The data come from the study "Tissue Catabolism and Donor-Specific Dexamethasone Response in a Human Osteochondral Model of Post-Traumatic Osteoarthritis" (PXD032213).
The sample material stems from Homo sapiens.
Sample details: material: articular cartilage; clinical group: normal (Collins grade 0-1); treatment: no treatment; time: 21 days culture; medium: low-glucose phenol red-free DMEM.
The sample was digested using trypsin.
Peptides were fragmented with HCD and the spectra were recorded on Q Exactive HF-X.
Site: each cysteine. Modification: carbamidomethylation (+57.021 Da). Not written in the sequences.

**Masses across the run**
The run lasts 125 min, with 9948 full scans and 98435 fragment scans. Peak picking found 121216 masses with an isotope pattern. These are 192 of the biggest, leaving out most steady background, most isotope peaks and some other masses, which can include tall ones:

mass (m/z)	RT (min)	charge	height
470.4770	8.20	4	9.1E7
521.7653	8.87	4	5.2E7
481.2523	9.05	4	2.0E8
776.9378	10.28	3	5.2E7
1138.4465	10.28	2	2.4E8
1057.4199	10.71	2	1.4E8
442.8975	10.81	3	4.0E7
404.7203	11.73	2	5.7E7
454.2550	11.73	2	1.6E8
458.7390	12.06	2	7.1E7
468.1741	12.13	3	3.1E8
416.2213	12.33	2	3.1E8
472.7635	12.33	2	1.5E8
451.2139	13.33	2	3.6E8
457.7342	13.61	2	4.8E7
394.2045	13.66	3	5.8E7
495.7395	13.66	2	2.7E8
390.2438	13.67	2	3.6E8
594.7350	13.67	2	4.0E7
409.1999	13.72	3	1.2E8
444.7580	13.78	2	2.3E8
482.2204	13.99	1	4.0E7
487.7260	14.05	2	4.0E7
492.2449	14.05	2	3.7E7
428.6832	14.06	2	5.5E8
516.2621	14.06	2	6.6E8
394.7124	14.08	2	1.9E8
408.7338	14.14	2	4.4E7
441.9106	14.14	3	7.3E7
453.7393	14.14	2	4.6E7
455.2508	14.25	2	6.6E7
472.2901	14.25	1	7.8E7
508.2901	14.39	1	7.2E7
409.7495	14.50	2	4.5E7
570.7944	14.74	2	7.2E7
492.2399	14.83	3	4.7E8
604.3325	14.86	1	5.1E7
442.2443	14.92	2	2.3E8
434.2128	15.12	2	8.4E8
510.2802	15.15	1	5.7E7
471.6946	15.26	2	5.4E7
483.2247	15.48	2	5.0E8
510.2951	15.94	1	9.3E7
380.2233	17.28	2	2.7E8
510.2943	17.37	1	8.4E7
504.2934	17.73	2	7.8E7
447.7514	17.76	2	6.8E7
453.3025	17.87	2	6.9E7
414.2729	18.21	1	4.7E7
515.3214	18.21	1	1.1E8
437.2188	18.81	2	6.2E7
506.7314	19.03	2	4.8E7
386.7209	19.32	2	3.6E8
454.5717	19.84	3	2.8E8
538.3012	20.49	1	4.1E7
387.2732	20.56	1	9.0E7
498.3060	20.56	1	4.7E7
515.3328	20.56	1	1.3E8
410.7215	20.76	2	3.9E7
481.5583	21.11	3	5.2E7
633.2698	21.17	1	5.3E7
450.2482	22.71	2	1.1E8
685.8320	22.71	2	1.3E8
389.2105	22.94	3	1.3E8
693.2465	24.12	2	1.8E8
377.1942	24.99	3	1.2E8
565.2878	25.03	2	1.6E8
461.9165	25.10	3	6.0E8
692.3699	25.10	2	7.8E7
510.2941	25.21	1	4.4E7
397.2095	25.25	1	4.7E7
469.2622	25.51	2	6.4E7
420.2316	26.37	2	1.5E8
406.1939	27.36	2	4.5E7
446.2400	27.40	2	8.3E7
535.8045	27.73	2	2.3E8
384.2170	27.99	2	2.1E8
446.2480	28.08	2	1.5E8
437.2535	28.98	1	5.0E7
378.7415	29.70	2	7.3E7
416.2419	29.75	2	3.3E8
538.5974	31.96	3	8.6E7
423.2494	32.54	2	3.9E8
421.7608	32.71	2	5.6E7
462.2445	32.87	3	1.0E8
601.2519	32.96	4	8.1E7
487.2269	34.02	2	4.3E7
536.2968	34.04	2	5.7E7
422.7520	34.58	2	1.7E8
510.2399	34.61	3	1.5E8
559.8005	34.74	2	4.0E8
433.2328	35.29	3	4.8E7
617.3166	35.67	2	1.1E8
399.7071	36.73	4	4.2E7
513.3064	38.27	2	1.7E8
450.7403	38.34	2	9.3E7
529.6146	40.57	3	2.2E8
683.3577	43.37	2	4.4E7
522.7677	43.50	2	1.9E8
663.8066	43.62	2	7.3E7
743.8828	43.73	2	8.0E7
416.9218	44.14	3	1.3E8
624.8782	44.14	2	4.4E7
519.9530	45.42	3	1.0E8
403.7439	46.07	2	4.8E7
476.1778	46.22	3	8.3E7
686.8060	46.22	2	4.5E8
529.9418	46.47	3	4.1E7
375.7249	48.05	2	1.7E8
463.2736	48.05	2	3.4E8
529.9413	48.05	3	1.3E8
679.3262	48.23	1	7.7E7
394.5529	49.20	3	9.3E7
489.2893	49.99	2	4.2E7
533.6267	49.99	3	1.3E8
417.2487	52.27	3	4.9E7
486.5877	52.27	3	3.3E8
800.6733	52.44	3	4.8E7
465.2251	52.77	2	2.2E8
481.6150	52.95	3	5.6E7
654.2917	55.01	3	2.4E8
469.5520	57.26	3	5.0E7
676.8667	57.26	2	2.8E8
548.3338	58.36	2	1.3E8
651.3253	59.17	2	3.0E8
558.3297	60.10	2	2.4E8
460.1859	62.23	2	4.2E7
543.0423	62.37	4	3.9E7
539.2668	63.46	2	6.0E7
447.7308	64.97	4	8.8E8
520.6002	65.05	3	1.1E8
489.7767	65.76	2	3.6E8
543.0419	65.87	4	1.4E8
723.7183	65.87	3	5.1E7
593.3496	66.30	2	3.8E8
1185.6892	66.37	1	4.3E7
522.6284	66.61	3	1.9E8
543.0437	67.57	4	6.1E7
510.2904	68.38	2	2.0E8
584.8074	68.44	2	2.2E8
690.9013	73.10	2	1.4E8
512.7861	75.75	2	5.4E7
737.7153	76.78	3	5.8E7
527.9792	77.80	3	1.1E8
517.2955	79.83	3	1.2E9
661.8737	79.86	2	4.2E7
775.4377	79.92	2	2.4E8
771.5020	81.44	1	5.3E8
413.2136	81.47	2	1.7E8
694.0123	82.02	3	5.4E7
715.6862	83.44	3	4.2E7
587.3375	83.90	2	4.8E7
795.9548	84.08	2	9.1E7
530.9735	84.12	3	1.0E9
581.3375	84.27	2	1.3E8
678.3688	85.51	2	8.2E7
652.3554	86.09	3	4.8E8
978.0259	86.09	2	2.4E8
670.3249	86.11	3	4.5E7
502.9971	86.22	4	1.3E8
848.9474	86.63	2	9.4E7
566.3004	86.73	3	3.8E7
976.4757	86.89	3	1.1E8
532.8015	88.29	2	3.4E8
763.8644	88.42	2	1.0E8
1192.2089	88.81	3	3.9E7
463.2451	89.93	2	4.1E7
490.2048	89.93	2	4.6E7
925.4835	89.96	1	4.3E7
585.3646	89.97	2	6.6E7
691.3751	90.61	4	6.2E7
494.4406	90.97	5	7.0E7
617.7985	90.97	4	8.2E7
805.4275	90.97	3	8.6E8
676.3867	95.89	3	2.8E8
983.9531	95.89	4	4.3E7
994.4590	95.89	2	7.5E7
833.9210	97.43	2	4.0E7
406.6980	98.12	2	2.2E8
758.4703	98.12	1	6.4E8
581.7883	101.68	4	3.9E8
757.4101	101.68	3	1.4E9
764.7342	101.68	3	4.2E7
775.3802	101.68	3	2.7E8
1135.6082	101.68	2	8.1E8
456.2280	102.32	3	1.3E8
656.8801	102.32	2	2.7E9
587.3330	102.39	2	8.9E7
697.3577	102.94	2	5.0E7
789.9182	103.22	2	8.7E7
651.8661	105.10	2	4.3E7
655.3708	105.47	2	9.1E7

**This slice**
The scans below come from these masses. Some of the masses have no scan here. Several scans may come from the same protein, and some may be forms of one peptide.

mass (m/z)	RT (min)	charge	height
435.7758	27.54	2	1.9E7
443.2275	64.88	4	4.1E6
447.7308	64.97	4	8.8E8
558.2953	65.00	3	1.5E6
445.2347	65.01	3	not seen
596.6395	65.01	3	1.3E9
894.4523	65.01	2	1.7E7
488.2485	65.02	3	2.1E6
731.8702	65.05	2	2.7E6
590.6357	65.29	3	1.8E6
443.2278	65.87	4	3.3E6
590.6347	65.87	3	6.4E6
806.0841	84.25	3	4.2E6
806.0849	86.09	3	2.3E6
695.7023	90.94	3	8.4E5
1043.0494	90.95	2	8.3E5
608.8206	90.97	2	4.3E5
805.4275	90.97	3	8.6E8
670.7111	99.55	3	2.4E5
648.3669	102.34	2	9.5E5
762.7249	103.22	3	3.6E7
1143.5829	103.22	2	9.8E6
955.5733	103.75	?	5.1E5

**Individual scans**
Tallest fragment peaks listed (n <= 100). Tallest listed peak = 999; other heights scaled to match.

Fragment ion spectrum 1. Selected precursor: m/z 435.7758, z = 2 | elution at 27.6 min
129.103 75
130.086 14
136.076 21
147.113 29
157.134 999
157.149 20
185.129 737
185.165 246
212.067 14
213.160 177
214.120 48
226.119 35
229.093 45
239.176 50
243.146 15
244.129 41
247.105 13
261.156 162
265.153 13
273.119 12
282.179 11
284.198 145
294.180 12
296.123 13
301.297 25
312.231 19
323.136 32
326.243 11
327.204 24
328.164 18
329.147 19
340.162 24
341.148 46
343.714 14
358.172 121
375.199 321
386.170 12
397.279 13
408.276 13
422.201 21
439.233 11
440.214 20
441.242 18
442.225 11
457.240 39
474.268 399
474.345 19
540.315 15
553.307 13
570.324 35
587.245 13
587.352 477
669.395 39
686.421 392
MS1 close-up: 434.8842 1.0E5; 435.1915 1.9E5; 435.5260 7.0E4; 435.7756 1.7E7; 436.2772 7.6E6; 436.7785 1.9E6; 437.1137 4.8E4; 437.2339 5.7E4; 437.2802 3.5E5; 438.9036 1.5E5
Fragment matches: 129.10 (y1-H2O), 130.09 (y1-NH3), 147.11 (y1), 157.13 (a2), 185.13 (b2), 185.17 (internal LV-CO), 213.16 (internal LV), 214.12 (internal VN), 229.09 (internal NN), 243.15 (y2-H2O), 244.13 (y2-NH3), 261.16 (y2), 284.20 (b3), 294.18 (y5²⁺), 312.23 (internal VLV), 326.24 (internal LVL), 327.20 (internal LVN), 328.16 (internal VNN), 343.71 (y6²⁺), 358.17 (y3-NH3), 375.20 (y3), 397.28 (b4), 457.24 (y4-NH3), 474.27 (y4), 570.32 (y5-NH3), 587.35 (y5), 669.40 (y6-NH3), 686.42 (y6)
Leading candidate: ALVLVNNK
Probability correct: 0.99
Alternative assignments: none close
Source protein: Biglycan (BGN, P21810)

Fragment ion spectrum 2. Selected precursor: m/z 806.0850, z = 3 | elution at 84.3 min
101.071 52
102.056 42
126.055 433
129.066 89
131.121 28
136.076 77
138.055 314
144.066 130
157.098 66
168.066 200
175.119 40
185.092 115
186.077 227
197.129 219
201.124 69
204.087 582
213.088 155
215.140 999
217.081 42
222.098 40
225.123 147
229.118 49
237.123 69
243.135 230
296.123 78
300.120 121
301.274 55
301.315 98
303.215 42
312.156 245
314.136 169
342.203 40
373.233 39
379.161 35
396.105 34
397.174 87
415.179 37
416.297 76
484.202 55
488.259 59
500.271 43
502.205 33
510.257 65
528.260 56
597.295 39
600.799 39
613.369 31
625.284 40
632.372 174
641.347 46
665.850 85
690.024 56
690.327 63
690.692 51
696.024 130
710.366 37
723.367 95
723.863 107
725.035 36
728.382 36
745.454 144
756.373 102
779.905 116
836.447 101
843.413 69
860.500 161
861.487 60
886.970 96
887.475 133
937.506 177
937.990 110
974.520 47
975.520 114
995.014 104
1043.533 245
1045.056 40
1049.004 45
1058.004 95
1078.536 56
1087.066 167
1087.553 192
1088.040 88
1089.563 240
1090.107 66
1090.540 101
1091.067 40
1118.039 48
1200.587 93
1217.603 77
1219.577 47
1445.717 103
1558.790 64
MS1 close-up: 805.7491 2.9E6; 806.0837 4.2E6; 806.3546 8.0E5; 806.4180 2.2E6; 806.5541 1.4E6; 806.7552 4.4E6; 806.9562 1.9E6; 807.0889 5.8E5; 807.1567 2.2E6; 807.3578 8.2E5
Fragment matches: 101.07 (imm Q), 102.06 (a1), 157.10 (internal SP-CO), 185.09 (internal SP), 201.12 (internal IS), 213.09 (internal PD), 215.14 (a2), 217.08 (internal DT), 225.12 (b2-H2O), 229.12 (internal LD), 243.14 (b2), 296.12 (internal PDT-H2O), 300.12 (internal SPD), 303.22 (y2), 312.16 (b3-H2O), 314.14 (internal PDT), 342.20 (internal LLD), 373.23 (y6²⁺), 416.30 (y3), 488.26 (y8²⁺), 600.80 (y10-NH3²⁺), 625.28 (b6-H2O), 632.37 (y5), 641.35 (internal PDTTLL), 665.85 (y11²⁺), 696.02 (y18³⁺), 723.37 (y12²⁺), 723.86 (y12²⁺ 13C), 725.04 (y19³⁺), 745.45 (y6), 779.91 (y13²⁺), 836.45 (y14²⁺), 860.50 (y7), 886.97 (y15²⁺), 887.48 (y15²⁺ 13C), 937.51 (y16²⁺), 975.52 (y8), 995.01 (y17²⁺), 1043.53 (y18²⁺), 1078.54 (y19-NH3²⁺), 1087.07 (y19²⁺), 1089.56 (y9), 1200.59 (y10-NH3), 1217.60 (y10), 1445.72 (y12), 1558.79 (y13)
Leading candidate: EISPDTTLLDLQNN(+0.98)DISELRK via the M+1 peak
Probability correct: 0.90
Alternative assignments: none close
Source protein: Biglycan (BGN, P21810)

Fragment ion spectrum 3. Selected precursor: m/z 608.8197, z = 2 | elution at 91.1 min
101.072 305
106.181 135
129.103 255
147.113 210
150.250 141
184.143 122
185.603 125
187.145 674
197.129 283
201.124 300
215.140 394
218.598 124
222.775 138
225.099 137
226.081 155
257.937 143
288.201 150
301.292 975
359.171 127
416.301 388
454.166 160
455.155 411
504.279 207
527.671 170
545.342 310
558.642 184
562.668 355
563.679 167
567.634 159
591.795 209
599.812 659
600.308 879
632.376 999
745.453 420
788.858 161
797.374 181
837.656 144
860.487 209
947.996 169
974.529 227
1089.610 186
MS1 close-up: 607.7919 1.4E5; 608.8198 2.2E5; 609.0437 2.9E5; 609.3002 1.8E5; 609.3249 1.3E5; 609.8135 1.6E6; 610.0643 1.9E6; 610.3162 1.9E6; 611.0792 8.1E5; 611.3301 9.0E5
Fragment matches: 101.07 (a1), 129.10 (y1-H2O), 147.11 (y1), 201.12 (internal IS), 225.10 (b2-H2O), 226.08 (b2-NH3), 416.30 (y3), 454.17 (b4-H2O), 455.16 (b4-NH3), 545.34 (y4), 599.81 (precursor-H2O²⁺), 600.31 (precursor-NH3²⁺), 632.38 (y5), 745.45 (y6), 860.49 (y7), 974.53 (y8)
Leading candidate: QNNDISELRK
Probability correct: 0.99
Alternative assignments: none close
Source protein: Biglycan (BGN, P21810)

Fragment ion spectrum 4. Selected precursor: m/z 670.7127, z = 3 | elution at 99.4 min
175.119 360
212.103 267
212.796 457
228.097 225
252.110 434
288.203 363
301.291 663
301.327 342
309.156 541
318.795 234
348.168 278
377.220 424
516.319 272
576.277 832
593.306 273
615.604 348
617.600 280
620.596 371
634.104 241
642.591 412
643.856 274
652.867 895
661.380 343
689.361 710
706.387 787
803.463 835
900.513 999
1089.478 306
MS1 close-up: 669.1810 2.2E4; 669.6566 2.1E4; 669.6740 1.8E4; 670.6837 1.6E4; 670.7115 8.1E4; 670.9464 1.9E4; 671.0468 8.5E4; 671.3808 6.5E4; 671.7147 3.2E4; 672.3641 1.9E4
Fragment matches: no ion series assigned
Leading candidate: no reliable match

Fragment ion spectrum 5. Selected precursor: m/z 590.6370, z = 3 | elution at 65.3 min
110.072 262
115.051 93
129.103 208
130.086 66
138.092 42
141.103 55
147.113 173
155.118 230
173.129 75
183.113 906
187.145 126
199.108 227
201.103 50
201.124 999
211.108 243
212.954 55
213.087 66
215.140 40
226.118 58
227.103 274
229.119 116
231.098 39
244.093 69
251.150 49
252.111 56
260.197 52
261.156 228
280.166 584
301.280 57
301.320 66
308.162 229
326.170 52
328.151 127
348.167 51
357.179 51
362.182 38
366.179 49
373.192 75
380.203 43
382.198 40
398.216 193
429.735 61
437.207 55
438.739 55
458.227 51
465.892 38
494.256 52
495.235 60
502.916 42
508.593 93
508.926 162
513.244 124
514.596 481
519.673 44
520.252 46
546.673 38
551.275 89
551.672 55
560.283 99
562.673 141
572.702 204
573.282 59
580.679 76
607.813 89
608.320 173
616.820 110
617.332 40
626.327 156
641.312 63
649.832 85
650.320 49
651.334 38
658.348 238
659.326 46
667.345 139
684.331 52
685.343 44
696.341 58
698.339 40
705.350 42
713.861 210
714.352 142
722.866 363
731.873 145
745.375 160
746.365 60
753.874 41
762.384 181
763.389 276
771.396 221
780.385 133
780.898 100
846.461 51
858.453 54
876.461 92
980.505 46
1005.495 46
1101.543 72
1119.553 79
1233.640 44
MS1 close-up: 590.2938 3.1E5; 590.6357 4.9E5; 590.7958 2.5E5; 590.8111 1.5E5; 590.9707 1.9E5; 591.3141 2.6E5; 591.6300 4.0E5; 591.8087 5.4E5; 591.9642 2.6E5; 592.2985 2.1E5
Fragment matches: 110.07 (imm H), 129.10 (y1-H2O), 130.09 (y1-NH3), 147.11 (y1), 187.15 (internal TL-CO), 201.12 (a2), 211.11 (b2-H2O), 213.09 (internal E(-18.01)T), 215.14 (internal TL), 229.12 (b2), 244.09 (internal NE), 251.15 (internal LH), 252.11 (internal HN), 261.16 (y2), 308.16 (b3-H2O), 326.17 (b3), 357.18 (internal LNE), 366.18 (internal HLD), 373.19 (y6-H2O²⁺), 380.20 (y3-H2O), 382.20 (y6²⁺), 398.22 (y3), 429.74 (y7-H2O²⁺), 437.21 (b4), 438.74 (y7²⁺), 458.23 (internal TLNE), 494.26 (y8-H2O²⁺), 495.24 (y4-H2O), 513.24 (y4), 514.60 (y13³⁺), 551.28 (y9-H2O²⁺), 560.28 (y9²⁺), 607.81 (y10-H2O²⁺), 608.32 (y5-H2O), 616.82 (y10²⁺), 626.33 (y5), 651.33 (b6), 658.35 (y11-H2O²⁺), 667.35 (y11²⁺), 713.86 (y12-H2O²⁺), 714.35 (y12-NH3²⁺), 722.87 (y12²⁺), 745.38 (y6-H2O), 746.37 (y6-NH3), 762.38 (y13-H2O²⁺), 763.39 (y6), 771.40 (y13²⁺), 858.45 (y7-H2O), 876.46 (y7), 1005.50 (y8), 1101.54 (y9-H2O), 1119.55 (y9)
Leading candidate: DLPE(-18.01)TLNELHLDHNK
Probability correct: 0.30
Alternative assignments: DLPETLNE(-18.01)LHLDHNK, probability 0.20; D(-18.01)LPETLNELHLDHNK, probability 0.20; DLPET(-18.01)LNELHLDHNK, probability 0.15
Same sequence; the site is what is uncertain.
Source protein: Biglycan (BGN, P21810)

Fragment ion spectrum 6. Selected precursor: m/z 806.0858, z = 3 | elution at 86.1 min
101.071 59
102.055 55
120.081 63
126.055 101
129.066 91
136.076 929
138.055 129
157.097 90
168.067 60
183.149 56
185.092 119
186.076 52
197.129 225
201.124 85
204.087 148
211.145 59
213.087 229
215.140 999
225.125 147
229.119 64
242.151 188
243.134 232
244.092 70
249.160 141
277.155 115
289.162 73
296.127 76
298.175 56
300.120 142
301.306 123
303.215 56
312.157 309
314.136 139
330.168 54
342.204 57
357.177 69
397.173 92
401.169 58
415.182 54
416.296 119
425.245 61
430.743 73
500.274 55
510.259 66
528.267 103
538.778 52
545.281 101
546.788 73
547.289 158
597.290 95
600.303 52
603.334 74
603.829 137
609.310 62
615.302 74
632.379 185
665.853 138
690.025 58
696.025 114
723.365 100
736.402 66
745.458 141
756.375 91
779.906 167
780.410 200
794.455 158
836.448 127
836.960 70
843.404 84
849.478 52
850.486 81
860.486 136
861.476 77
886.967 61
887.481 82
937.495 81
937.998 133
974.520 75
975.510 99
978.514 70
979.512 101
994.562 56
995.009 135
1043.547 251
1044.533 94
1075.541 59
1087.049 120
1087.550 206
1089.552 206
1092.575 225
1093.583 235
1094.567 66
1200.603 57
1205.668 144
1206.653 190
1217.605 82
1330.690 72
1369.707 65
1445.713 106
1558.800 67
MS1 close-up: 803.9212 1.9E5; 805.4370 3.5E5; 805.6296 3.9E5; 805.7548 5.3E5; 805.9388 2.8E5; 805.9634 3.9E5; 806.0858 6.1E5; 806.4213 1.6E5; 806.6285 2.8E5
Fragment matches: 101.07 (imm Q), 102.06 (a1), 215.14 (a2), 225.13 (b2-H2O), 243.13 (b2), 298.18 (internal ISP), 300.12 (internal SPD), 303.22 (y2), 312.16 (b3-H2O), 314.14 (internal PDT), 330.17 (b3), 342.20 (internal LLD), 357.18 (internal DLQ), 401.17 (internal SPDT), 415.18 (internal PDTT), 416.30 (y3), 430.74 (y7²⁺), 528.27 (internal PDTTL), 545.28 (y9²⁺), 600.30 (y10-H2O²⁺), 609.31 (y10²⁺), 632.38 (y5), 665.85 (y11²⁺), 696.03 (y18³⁺), 723.37 (y12²⁺), 745.46 (y6), 779.91 (y13²⁺), 780.41 (y13²⁺ 13C), 836.45 (y14²⁺), 860.49 (y7), 886.97 (y15²⁺), 937.50 (y16²⁺), 938.00 (y16²⁺ 13C), 975.51 (y8), 995.01 (y17²⁺), 1043.55 (y18²⁺), 1087.05 (y19²⁺), 1087.55 (y19²⁺ 13C), 1089.55 (y9), 1200.60 (y10-NH3), 1217.61 (y10), 1330.69 (y11), 1445.71 (y12), 1558.80 (y13)
Leading candidate: EISPDTTLLDLQNN(+0.98)DISELRK via the M+1 peak
Probability correct: 0.90
Alternative assignments: none close
Source protein: Biglycan (BGN, P21810)

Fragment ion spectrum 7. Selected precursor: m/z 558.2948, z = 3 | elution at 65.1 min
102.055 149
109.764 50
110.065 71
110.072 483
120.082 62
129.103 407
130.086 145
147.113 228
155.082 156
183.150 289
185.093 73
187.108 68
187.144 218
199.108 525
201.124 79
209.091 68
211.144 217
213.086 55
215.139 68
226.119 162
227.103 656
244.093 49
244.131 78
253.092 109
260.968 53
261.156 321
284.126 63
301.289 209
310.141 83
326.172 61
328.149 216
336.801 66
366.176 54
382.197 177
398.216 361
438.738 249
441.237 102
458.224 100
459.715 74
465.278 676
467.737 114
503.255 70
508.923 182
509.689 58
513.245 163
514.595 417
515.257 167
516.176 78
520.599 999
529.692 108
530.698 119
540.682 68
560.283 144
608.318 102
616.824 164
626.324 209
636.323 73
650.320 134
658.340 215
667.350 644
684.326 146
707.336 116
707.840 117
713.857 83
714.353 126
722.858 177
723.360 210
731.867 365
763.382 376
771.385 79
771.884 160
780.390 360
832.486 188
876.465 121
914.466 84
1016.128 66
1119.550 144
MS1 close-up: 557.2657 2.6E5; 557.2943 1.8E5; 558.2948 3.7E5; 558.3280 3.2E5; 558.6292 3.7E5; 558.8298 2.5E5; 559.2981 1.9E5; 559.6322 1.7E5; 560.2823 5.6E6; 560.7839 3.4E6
Fragment matches: 102.06 (imm E), 110.07 (imm H), 129.10 (y1-H2O), 130.09 (y1-NH3), 147.11 (y1), 183.15 (a2), 187.14 (internal TL-CO), 199.11 (internal PE-CO), 209.09 (internal PE-H2O), 211.14 (b2), 215.14 (internal TL), 227.10 (internal PE), 244.09 (internal NE), 244.13 (y2-NH3), 253.09 (internal DH), 261.16 (y2), 310.14 (internal PET-H2O), 328.15 (internal PET), 366.18 (internal HLD), 382.20 (y6²⁺), 398.22 (y3), 438.74 (y7²⁺), 441.24 (b4), 458.22 (internal ETLN), 503.26 (y8²⁺), 513.25 (y4), 520.60 (y13³⁺), 560.28 (y9²⁺), 608.32 (y5-H2O), 616.82 (y10²⁺), 626.32 (y5), 658.34 (y11-H2O²⁺), 667.35 (y11²⁺), 722.86 (y12-H2O²⁺), 723.36 (y12-NH3²⁺), 731.87 (y12²⁺), 763.38 (y6), 771.39 (y13-H2O²⁺), 771.88 (y13-NH3²⁺), 780.39 (y13²⁺), 876.47 (y7), 1119.55 (y9)
Leading candidate: LPETLNELHLDHNK
Probability correct: 0.99
Alternative assignments: none close
Source protein: Biglycan (BGN, P21810)

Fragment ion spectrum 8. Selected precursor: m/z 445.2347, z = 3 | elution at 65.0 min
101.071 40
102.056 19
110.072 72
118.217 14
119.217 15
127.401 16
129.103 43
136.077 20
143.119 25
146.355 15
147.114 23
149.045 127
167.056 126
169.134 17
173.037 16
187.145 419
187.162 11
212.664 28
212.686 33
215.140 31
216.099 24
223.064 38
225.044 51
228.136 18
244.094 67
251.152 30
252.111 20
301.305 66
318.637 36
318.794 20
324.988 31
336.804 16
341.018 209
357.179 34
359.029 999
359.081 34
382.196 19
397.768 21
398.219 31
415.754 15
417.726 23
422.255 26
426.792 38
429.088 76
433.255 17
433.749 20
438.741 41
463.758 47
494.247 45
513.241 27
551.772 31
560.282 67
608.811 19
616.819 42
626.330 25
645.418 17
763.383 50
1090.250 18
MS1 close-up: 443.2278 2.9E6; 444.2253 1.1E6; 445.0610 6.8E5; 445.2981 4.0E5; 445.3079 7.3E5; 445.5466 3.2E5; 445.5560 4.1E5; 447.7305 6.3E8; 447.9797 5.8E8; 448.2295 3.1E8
Compared with scan 7, the neutral mass is about 339.18 Da lighter. Shared peaks include that scan's y3, y4, y5, y6, y6²⁺, y7²⁺, y9²⁺ and y10²⁺.
Fragment matches: 102.06 (imm E), 110.07 (imm H), 129.10 (y1-H2O), 147.11 (y1), 187.15 (a2), 215.14 (b2), 357.18 (internal LNE), 382.20 (y6²⁺), 398.22 (y3), 438.74 (y7²⁺), 494.25 (y8-H2O²⁺), 513.24 (y4), 551.77 (y9-NH3²⁺), 560.28 (y9²⁺), 616.82 (y10²⁺), 626.33 (y5), 763.38 (y6)
Leading candidate: TLNELHLDHNK
Probability correct: 0.99
Alternative assignments: none close
Source protein: Biglycan (BGN, P21810)

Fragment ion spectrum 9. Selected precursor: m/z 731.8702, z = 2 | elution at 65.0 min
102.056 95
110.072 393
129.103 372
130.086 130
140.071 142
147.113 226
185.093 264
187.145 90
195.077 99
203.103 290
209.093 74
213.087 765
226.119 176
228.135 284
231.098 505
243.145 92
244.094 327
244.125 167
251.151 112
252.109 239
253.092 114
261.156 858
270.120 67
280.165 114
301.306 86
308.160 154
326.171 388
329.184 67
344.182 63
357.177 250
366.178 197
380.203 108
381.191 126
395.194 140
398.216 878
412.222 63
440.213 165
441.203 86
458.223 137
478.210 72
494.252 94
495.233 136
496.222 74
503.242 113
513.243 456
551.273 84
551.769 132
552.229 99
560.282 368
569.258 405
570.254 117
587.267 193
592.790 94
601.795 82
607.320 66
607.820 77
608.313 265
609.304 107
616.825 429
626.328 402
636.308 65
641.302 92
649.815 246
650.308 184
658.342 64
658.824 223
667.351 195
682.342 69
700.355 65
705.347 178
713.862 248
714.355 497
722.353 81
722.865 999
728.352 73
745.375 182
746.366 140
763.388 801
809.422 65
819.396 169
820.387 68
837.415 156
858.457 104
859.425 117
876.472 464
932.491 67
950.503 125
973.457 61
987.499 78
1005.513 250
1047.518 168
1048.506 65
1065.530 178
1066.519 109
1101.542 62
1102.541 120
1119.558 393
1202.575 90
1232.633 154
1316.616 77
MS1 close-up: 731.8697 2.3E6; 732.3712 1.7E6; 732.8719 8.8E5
Against scan 8, this peptide measures about 129.04 Da heavier. The peaks in common include scan 8's y1, y3, y4, y5, y6, y9²⁺ and y10²⁺. Moved by the same mass: that scan's b2 to 344.18 (b3 here).
Fragment matches: 102.06 (a1), 110.07 (imm H), 129.10 (y1-H2O), 130.09 (y1-NH3), 147.11 (y1), 203.10 (a2), 213.09 (b2-H2O), 228.14 (internal LN), 231.10 (b2), 243.15 (y2-H2O), 244.09 (internal NE), 251.15 (internal LH), 252.11 (internal HN), 253.09 (internal DH), 261.16 (y2), 326.17 (b3-H2O), 329.18 (internal TLN), 344.18 (b3), 357.18 (internal LNE), 366.18 (internal HLD), 380.20 (y3-H2O), 381.19 (y3-NH3), 398.22 (y3), 440.21 (b4-H2O), 441.20 (b4-NH3), 458.22 (b4), 494.25 (y8-H2O²⁺), 495.23 (y4-H2O), 513.24 (y4), 551.27 (y9-H2O²⁺), 551.77 (y9-NH3²⁺), 560.28 (y9²⁺), 569.26 (b5-H2O), 587.27 (b5), 592.79 (b10-H2O²⁺), 601.80 (b10²⁺), 607.82 (y10-H2O²⁺), 608.31 (y5-H2O), 609.30 (y5-NH3), 616.83 (y10²⁺), 626.33 (y5), 649.82 (b11-H2O²⁺), 650.31 (b11-NH3²⁺), 658.34 (y11-H2O²⁺), 667.35 (y11²⁺), 682.34 (b6-H2O), 700.36 (b6), 722.87 (precursor-H2O²⁺), 745.38 (y6-H2O), 746.37 (y6-NH3), 763.39 (y6), 809.42 (a7), 819.40 (b7-H2O), 820.39 (b7-NH3), 837.42 (b7), 858.46 (y7-H2O), 876.47 (y7), 932.49 (b8-H2O), 950.50 (b8), 987.50 (y8-H2O), 1005.51 (y8), 1047.52 (b9-H2O), 1048.51 (b9-NH3), 1065.53 (b9), 1101.54 (y9-H2O), 1119.56 (y9), 1202.58 (b10), 1232.63 (y10), 1316.62 (b11)
Leading candidate: ETLNELHLDHNK
Probability correct: 0.99
Alternative assignments: none close
Source protein: Biglycan (BGN, P21810)

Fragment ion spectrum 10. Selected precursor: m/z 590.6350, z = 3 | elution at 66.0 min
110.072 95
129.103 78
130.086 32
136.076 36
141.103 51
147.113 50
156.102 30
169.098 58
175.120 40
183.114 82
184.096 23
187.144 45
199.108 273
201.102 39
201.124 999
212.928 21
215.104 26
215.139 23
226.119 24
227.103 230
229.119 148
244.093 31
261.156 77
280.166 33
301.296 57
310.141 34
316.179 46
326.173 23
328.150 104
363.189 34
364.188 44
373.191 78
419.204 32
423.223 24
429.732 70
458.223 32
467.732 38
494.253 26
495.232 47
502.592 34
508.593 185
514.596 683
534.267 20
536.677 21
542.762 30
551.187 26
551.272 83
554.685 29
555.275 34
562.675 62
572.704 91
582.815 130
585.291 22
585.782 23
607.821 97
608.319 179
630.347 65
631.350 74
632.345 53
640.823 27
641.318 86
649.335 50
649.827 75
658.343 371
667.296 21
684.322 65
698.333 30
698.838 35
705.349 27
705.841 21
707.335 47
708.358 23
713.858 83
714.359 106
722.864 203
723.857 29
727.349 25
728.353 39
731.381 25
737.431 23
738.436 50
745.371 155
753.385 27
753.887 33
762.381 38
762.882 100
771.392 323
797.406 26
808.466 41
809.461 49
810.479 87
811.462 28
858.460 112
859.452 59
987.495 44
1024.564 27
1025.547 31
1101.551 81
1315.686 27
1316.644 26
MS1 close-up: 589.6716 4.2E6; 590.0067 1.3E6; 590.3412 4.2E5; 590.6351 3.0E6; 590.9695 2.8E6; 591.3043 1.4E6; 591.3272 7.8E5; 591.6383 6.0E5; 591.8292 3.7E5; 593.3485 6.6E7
Relative to scan 7, this peptide measures about 97.02 Da heavier. Shared peaks include that scan's y1 and y2. Shifted by that mass: that scan's y3 to 495.23 (y4 here).
Fragment matches: 110.07 (imm H), 129.10 (y1-H2O), 130.09 (y1-NH3), 147.11 (y1), 187.14 (internal TL-CO), 199.11 (internal PE-CO), 201.12 (a2), 215.14 (internal TL), 227.10 (internal PE), 229.12 (b2), 244.09 (internal NE), 261.16 (y2), 310.14 (internal PET-H2O), 326.17 (b3), 328.15 (internal PET), 364.19 (y6-H2O²⁺), 373.19 (y6²⁺), 429.73 (y7²⁺), 458.22 (internal ETLN), 494.25 (y8²⁺), 495.23 (y4), 514.60 (y13³⁺), 542.76 (y9-NH3²⁺), 551.27 (y9²⁺), 555.28 (internal PETLN), 607.82 (y10²⁺), 608.32 (y5), 649.34 (y11-H2O²⁺), 649.83 (y11-NH3²⁺), 658.34 (y11²⁺), 684.32 (internal PETLNE), 713.86 (y12-H2O²⁺), 714.36 (y12-NH3²⁺), 722.86 (y12²⁺), 728.35 (y6-NH3), 745.37 (y6), 762.38 (y13-H2O²⁺), 762.88 (y13-NH3²⁺), 771.39 (y13²⁺), 858.46 (y7), 987.50 (y8), 1101.55 (y9), 1315.69 (y11)
Leading candidate: DLPETLNELHLD(-18.01)HNK
Probability correct: 0.85
Alternative assignments: none close
Source protein: Biglycan (BGN, P21810)

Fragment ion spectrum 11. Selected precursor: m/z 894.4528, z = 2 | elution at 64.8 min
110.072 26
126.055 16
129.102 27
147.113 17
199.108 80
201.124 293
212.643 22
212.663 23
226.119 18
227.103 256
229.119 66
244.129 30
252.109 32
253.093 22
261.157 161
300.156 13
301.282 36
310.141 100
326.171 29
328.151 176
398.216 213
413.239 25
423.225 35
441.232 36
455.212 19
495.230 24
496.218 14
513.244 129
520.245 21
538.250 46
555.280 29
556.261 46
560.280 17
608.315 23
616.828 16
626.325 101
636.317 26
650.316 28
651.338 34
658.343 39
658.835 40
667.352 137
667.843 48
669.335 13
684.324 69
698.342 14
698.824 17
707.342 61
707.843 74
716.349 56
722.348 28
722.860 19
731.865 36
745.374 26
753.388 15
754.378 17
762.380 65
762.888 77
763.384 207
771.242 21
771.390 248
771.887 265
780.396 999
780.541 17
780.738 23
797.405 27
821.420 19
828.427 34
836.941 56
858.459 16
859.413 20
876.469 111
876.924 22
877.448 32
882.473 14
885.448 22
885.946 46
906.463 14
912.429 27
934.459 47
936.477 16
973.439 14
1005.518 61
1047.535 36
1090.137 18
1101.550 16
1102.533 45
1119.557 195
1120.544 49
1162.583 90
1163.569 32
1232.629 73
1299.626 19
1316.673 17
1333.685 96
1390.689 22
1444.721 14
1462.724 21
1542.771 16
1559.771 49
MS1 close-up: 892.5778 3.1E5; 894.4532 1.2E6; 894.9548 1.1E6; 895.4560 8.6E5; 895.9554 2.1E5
Relative to scan 10, the neutral mass is about 18.01 Da heavier. Recurring here: scan 10's b2, b3, y1 and y2. Moved by the same mass: that scan's y4 to 513.24, y5 to 626.33, y6 to 763.38, y7 to 876.47, y8 to 1005.52.
Fragment matches: 110.07 (imm H), 129.10 (y1-H2O), 147.11 (y1), 199.11 (internal PE-CO), 201.12 (a2), 227.10 (internal PE), 229.12 (b2), 244.13 (y2-NH3), 252.11 (internal HN), 253.09 (internal DH), 261.16 (y2), 310.14 (internal PET-H2O), 326.17 (b3), 328.15 (internal PET), 398.22 (y3), 441.23 (internal LPET), 455.21 (b4), 495.23 (y4-H2O), 496.22 (y4-NH3), 513.24 (y4), 538.25 (b5-H2O), 555.28 (internal PETLN), 556.26 (b5), 560.28 (y9²⁺), 608.32 (y5-H2O), 616.83 (y10²⁺), 626.33 (y5), 651.34 (b6-H2O), 658.34 (y11-H2O²⁺), 658.84 (y11-NH3²⁺), 667.35 (y11²⁺), 669.34 (b6), 684.32 (internal PETLNE), 722.86 (y12-H2O²⁺), 731.87 (y12²⁺), 745.37 (y6-H2O), 763.38 (y6), 771.39 (y13-H2O²⁺), 771.89 (y13-NH3²⁺), 780.40 (y13²⁺), 828.43 (y14-NH3²⁺), 836.94 (y14²⁺), 858.46 (y7-H2O), 876.47 (y7), 885.45 (precursor-H2O²⁺), 885.95 (precursor-NH3²⁺), 912.43 (b8), 1005.52 (y8), 1101.55 (y9-H2O), 1102.53 (y9-NH3), 1119.56 (y9), 1162.58 (b10), 1232.63 (y10), 1316.67 (y11-NH3), 1333.69 (y11), 1390.69 (b12), 1444.72 (y12-H2O), 1462.72 (y12), 1542.77 (y13-NH3), 1559.77 (y13)
Leading candidate: DLPETLNELHLDHNK
Probability correct: 0.99
Alternative assignments: none close
Source protein: Biglycan (BGN, P21810)

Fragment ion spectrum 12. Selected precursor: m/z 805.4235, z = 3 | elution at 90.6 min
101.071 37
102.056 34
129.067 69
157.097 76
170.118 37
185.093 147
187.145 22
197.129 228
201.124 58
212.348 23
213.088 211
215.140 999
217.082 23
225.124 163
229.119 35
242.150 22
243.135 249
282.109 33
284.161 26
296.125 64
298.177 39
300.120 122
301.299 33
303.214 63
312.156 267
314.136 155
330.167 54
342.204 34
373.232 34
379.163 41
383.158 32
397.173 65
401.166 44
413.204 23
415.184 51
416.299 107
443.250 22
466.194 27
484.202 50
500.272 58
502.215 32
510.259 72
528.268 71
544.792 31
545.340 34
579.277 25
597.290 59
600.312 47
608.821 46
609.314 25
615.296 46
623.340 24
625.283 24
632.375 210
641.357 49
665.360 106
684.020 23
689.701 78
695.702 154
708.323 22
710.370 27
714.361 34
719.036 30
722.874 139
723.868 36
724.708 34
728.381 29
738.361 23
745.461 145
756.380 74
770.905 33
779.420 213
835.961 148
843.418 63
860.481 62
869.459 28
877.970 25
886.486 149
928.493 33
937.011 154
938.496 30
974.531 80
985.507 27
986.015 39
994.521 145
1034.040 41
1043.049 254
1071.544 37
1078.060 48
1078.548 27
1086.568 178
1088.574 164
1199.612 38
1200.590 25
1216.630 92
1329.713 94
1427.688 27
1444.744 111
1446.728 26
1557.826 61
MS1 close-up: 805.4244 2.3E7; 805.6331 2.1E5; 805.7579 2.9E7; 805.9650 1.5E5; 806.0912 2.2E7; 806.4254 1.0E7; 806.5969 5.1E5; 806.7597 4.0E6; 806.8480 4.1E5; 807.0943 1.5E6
Compared with scan 3, the neutral mass is about 1197.62 Da heavier. The two peak together, so the shorter may have broken off the longer in the ion source. Recurring here: that scan's y3, y4, y5, y6, y7 and y8.
Fragment matches: 101.07 (imm Q), 102.06 (a1), 157.10 (internal SP-CO), 185.09 (internal SP), 201.12 (internal IS), 213.09 (internal PD), 215.14 (a2), 217.08 (internal DT), 225.12 (b2-H2O), 229.12 (internal LD), 242.15 (internal LQ), 243.14 (b2), 282.11 (internal SPD-H2O), 296.13 (internal PDT-H2O), 298.18 (internal ISP), 300.12 (internal SPD), 303.21 (y2), 312.16 (b3-H2O), 314.14 (internal PDT), 330.17 (b3), 342.20 (internal LLD), 373.23 (y6²⁺), 401.17 (internal SPDT), 413.20 (internal ISPD), 415.18 (internal PDTT), 416.30 (y3), 443.25 (internal TLLD), 528.27 (internal PDTTL), 544.79 (y9²⁺), 545.34 (y4), 600.31 (y10-NH3²⁺), 608.82 (y10²⁺), 625.28 (b6-H2O), 632.38 (y5), 641.36 (internal PDTTLL), 665.36 (y11²⁺), 695.70 (y18³⁺), 714.36 (y12-NH3²⁺), 722.87 (y12²⁺), 724.71 (y19³⁺), 745.46 (y6), 770.91 (y13-NH3²⁺), 779.42 (y13²⁺), 835.96 (y14²⁺), 860.48 (y7), 877.97 (y15-NH3²⁺), 886.49 (y15²⁺), 928.49 (y16-NH3²⁺), 937.01 (y16²⁺), 974.53 (y8), 985.51 (y17-H2O²⁺), 986.02 (y17-NH3²⁺), 994.52 (y17²⁺), 1034.04 (y18-H2O²⁺), 1043.05 (y18²⁺), 1071.54 (y9-NH3), 1078.06 (y19-NH3²⁺), 1086.57 (y19²⁺), 1088.57 (y9), 1199.61 (y10-NH3), 1216.63 (y10), 1329.71 (y11), 1444.74 (y12), 1557.83 (y13)
Leading candidate: EISPDTTLLDLQNNDISELRK
Probability correct: 0.99
Alternative assignments: none close
Source protein: Biglycan (BGN, P21810)

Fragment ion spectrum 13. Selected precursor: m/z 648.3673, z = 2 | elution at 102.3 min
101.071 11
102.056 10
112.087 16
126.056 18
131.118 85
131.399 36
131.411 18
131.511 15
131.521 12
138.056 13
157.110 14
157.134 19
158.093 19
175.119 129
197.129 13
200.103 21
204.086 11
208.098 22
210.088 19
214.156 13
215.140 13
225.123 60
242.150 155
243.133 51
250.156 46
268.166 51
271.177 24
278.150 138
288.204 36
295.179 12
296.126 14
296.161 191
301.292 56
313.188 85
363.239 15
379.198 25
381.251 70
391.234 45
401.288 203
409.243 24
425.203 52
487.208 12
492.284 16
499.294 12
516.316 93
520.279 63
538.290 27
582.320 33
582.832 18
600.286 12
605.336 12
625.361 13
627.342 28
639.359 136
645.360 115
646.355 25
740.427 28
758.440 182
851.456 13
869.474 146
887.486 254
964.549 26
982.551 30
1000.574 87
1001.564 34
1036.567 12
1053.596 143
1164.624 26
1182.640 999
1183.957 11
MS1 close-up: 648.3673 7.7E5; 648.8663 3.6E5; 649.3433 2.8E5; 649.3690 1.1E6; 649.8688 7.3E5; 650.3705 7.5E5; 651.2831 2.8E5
Fragment matches: no ion series assigned
Leading candidate: no reliable match

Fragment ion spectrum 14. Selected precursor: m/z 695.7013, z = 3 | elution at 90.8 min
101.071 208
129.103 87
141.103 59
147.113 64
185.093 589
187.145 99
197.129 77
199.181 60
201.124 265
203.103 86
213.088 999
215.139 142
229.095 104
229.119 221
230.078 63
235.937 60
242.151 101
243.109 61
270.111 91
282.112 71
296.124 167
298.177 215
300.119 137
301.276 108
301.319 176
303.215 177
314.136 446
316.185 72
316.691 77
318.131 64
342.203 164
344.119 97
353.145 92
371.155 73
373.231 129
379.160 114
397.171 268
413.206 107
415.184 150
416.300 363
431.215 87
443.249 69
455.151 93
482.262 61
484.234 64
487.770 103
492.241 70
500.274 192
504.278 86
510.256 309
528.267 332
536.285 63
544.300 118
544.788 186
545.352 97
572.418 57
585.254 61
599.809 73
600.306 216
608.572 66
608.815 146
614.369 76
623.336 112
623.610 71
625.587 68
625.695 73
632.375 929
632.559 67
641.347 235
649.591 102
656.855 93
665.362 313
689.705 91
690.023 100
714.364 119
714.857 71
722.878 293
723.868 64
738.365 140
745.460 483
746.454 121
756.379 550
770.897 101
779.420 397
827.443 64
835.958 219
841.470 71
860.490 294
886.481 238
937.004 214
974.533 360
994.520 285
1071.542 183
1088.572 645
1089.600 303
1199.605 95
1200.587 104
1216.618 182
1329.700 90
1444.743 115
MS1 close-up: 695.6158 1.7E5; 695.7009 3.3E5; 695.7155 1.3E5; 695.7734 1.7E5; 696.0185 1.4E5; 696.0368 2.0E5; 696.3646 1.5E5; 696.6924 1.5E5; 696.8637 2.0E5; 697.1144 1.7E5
Relative to scan 12, the neutral mass is about 329.17 Da lighter. The two peak together, so the shorter may have broken off the longer in the ion source. Recurring here: scan 12's y11²⁺, y12, y12²⁺, y13²⁺, y14²⁺, y15²⁺, y16²⁺ and y17²⁺.
Fragment matches: 101.07 (imm Q), 129.10 (y1-H2O), 147.11 (y1), 185.09 (a2), 187.15 (internal TL-CO), 197.13 (internal TL-H2O), 201.12 (internal IS), 203.10 (internal TT), 213.09 (b2), 215.14 (internal TL), 229.10 (internal NN), 229.12 (internal LD), 230.08 (internal ND), 242.15 (internal LQ), 243.11 (internal QN), 296.12 (b3-H2O), 298.18 (internal TTL-H2O), 300.12 (internal DTT-H2O), 303.22 (y2), 314.14 (b3), 316.19 (internal TTL), 316.69 (y5²⁺), 318.13 (internal DTT), 342.20 (internal LLD), 344.12 (internal NND), 373.23 (y6²⁺), 397.17 (b4-H2O), 415.18 (b4), 416.30 (y3), 431.22 (internal DTTL), 443.25 (internal TLLD), 487.77 (y8²⁺), 500.27 (a5), 510.26 (b5-H2O), 528.27 (b5), 544.79 (y9²⁺), 599.81 (y10-H2O²⁺), 600.31 (y10-NH3²⁺), 608.82 (y10²⁺), 614.37 (y5-H2O), 623.34 (b6-H2O), 632.38 (y5), 641.35 (b6), 656.86 (y11-NH3²⁺), 665.36 (y11²⁺), 689.71 (precursor-H2O³⁺), 690.02 (precursor-NH3³⁺), 714.36 (y12-NH3²⁺), 722.88 (y12²⁺), 738.37 (b7-H2O), 745.46 (y6), 756.38 (b7), 770.90 (y13-NH3²⁺), 779.42 (y13²⁺), 827.44 (y14-NH3²⁺), 835.96 (y14²⁺), 860.49 (y7), 886.48 (y15²⁺), 937.00 (y16²⁺), 974.53 (y8), 994.52 (y17²⁺), 1071.54 (y9-NH3), 1088.57 (y9), 1199.61 (y10-NH3), 1216.62 (y10), 1329.70 (y11), 1444.74 (y12)
Leading candidate: PDTTLLDLQNNDISELRK
Probability correct: 0.99
Alternative assignments: none close
Source protein: Biglycan (BGN, P21810)

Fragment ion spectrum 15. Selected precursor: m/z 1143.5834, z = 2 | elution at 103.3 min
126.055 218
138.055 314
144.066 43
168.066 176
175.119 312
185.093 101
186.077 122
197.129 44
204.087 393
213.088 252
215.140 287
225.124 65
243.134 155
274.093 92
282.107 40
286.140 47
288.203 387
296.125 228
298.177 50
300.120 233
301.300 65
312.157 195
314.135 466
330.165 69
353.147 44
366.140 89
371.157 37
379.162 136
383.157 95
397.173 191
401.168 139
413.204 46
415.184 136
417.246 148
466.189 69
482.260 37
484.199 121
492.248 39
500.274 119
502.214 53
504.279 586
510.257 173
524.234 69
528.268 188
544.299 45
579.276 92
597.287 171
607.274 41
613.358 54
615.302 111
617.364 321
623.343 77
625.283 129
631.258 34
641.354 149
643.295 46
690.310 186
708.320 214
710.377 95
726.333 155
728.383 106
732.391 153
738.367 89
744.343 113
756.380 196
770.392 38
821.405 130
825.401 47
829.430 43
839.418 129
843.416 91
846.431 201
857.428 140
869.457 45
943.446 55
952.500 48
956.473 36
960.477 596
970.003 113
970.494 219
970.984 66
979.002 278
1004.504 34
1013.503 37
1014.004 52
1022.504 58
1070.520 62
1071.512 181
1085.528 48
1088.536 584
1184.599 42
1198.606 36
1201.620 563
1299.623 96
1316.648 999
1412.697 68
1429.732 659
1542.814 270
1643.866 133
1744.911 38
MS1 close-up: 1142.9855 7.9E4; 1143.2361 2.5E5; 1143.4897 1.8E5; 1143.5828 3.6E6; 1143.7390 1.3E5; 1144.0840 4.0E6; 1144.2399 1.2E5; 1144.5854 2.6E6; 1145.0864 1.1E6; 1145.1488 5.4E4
Relative to scan 12, this peptide measures about 128.10 Da lighter. Shared peaks include scan 12's b2 and b3. Moved by the same mass: scan 12's y2 to 175.12 (y1 here), y3 to 288.20 (y2 here), y4 to 417.25 (y3 here), y5 to 504.28 (y4 here), y6 to 617.36 (y5 here).
Fragment matches: 175.12 (y1), 185.09 (internal SP), 213.09 (internal PD), 215.14 (a2), 225.12 (b2-H2O), 243.13 (b2), 282.11 (internal SPD-H2O), 288.20 (y2), 296.13 (internal PDT-H2O), 298.18 (internal ISP), 300.12 (internal SPD), 312.16 (b3-H2O), 314.14 (internal PDT), 330.17 (b3), 401.17 (internal SPDT), 413.20 (internal ISPD), 415.18 (internal PDTT), 417.25 (y3), 504.28 (y4), 524.23 (b5-H2O), 528.27 (internal PDTTL), 615.30 (a6), 617.36 (y5), 625.28 (b6-H2O), 641.35 (internal PDTTLL), 643.30 (b6), 726.33 (b7-H2O), 732.39 (y6), 744.34 (b7), 829.43 (a8), 839.42 (b8-H2O), 846.43 (y7), 857.43 (b8), 943.45 (y8-NH3), 952.50 (b9-H2O), 960.48 (y8), 970.00 (y17-H2O²⁺), 979.00 (y17²⁺), 1013.50 (y18-H2O²⁺), 1014.00 (y18-NH3²⁺), 1070.52 (y9-H2O), 1071.51 (y9-NH3), 1088.54 (y9), 1184.60 (y10-NH3), 1201.62 (y10), 1299.62 (y11-NH3), 1316.65 (y11), 1412.70 (y12-NH3), 1429.73 (y12), 1542.81 (y13), 1643.87 (y14), 1744.91 (y15)
Leading candidate: EISPDTTLLDLQNNDISELR
Probability correct: 0.99
Alternative assignments: none close
Source protein: Biglycan (BGN, P21810)

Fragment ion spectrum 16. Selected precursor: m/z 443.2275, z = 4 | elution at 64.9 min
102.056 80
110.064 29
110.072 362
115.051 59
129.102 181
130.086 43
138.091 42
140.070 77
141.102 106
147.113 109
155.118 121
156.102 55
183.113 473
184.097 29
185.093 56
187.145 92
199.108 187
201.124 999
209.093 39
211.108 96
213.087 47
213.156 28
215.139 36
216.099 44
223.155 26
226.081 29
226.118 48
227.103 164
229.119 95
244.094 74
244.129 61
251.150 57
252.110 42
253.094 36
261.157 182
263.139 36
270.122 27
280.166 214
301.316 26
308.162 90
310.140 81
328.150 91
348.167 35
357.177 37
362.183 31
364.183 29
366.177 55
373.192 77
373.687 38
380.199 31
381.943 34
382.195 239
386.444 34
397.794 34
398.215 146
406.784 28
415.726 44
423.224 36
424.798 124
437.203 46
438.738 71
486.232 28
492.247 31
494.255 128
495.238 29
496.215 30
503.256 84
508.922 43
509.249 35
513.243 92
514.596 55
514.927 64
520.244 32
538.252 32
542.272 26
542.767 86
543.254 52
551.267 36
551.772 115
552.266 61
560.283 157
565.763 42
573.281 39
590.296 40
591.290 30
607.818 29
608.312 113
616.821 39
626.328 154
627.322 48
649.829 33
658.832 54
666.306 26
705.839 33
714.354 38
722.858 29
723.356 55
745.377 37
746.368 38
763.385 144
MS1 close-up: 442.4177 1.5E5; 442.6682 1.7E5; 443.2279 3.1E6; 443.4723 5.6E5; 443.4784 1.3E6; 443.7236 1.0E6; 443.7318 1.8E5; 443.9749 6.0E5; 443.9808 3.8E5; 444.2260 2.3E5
Fragment matches: 102.06 (imm E), 110.07 (imm H), 129.10 (y1-H2O), 130.09 (y1-NH3), 147.11 (y1), 185.09 (internal E(-18.01)T-CO), 187.15 (internal TL-CO), 201.12 (a2), 209.09 (internal PE(-18.01)), 211.11 (b2-H2O), 213.09 (internal E(-18.01)T), 215.14 (internal TL), 216.10 (internal NE-CO), 223.16 (internal LH-CO), 226.08 (internal NE-H2O), 229.12 (b2), 244.09 (internal NE), 244.13 (y2-NH3), 251.15 (internal LH), 252.11 (internal HN), 253.09 (internal DH), 261.16 (y2), 308.16 (b3-H2O), 310.14 (internal PE(-18.01)T), 357.18 (internal LNE), 366.18 (internal HLD), 373.19 (y6-H2O²⁺), 373.69 (y6-NH3²⁺), 382.20 (y6²⁺), 398.22 (y3), 423.22 (internal LPE(-18.01)T), 437.20 (b4), 438.74 (y7²⁺), 494.26 (y8-H2O²⁺), 495.24 (y4-H2O), 496.22 (y4-NH3), 503.26 (y8²⁺), 513.24 (y4), 514.60 (y13³⁺), 514.93 (y13³⁺ 13C), 520.24 (b5-H2O), 538.25 (b5), 551.77 (y9-NH3²⁺), 560.28 (y9²⁺), 607.82 (y10-H2O²⁺), 608.31 (y5-H2O), 616.82 (y10²⁺), 626.33 (y5), 658.83 (y11-NH3²⁺), 666.31 (internal PE(-18.01)TLNE), 714.35 (y12-NH3²⁺), 722.86 (y12²⁺), 745.38 (y6-H2O), 746.37 (y6-NH3), 763.39 (y6)
Leading candidate: DLPE(-18.01)TLNELHLDHNK
Probability correct: 0.30
Alternative assignments: DLPET(-18.01)LNELHLDHNK, probability 0.30; D(-18.01)LPETLNELHLDHNK, probability 0.25
Same sequence; the site is what is uncertain.
Source protein: Biglycan (BGN, P21810)

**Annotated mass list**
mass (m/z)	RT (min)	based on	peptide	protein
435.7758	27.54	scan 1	ALVLVNNK	BGN
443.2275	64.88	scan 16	DLPE(-18.01)TLNELHLDHNK (site uncertain)	BGN
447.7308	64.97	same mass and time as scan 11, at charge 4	DLPETLNELHLDHNK	BGN
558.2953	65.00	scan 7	LPETLNELHLDHNK	BGN
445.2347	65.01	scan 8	TLNELHLDHNK	BGN
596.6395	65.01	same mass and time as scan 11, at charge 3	DLPETLNELHLDHNK	BGN
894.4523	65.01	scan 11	DLPETLNELHLDHNK	BGN
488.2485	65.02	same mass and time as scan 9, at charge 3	ETLNELHLDHNK	BGN
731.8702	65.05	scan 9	ETLNELHLDHNK	BGN
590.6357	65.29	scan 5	DLPE(-18.01)TLNELHLDHNK (site uncertain)	BGN
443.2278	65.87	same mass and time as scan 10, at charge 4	DLPETLNELHLD(-18.01)HNK	BGN
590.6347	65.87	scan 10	DLPETLNELHLD(-18.01)HNK	BGN
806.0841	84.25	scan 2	EISPDTTLLDLQNN(+0.98)DISELRK via the M+1 peak	BGN
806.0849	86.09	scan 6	EISPDTTLLDLQNN(+0.98)DISELRK via the M+1 peak	BGN
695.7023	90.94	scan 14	PDTTLLDLQNNDISELRK	BGN
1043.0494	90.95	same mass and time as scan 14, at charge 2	PDTTLLDLQNNDISELRK	BGN
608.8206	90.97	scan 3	QNNDISELRK	BGN
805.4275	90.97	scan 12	EISPDTTLLDLQNNDISELRK	BGN
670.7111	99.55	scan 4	unlabelled	-
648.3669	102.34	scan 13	unlabelled	-
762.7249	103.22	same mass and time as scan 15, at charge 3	EISPDTTLLDLQNNDISELR	BGN
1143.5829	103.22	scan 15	EISPDTTLLDLQNNDISELR	BGN
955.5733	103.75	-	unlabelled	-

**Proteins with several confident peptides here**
- Scans 1, 2, 3, 5, 6, 7, 8, 9, 10, 11, 12, 14, 15 and 16: 9 peptides of Biglycan (BGN, P21810). These scans cover residues 87-107, 118-125 and 226-240 of its 368 residues.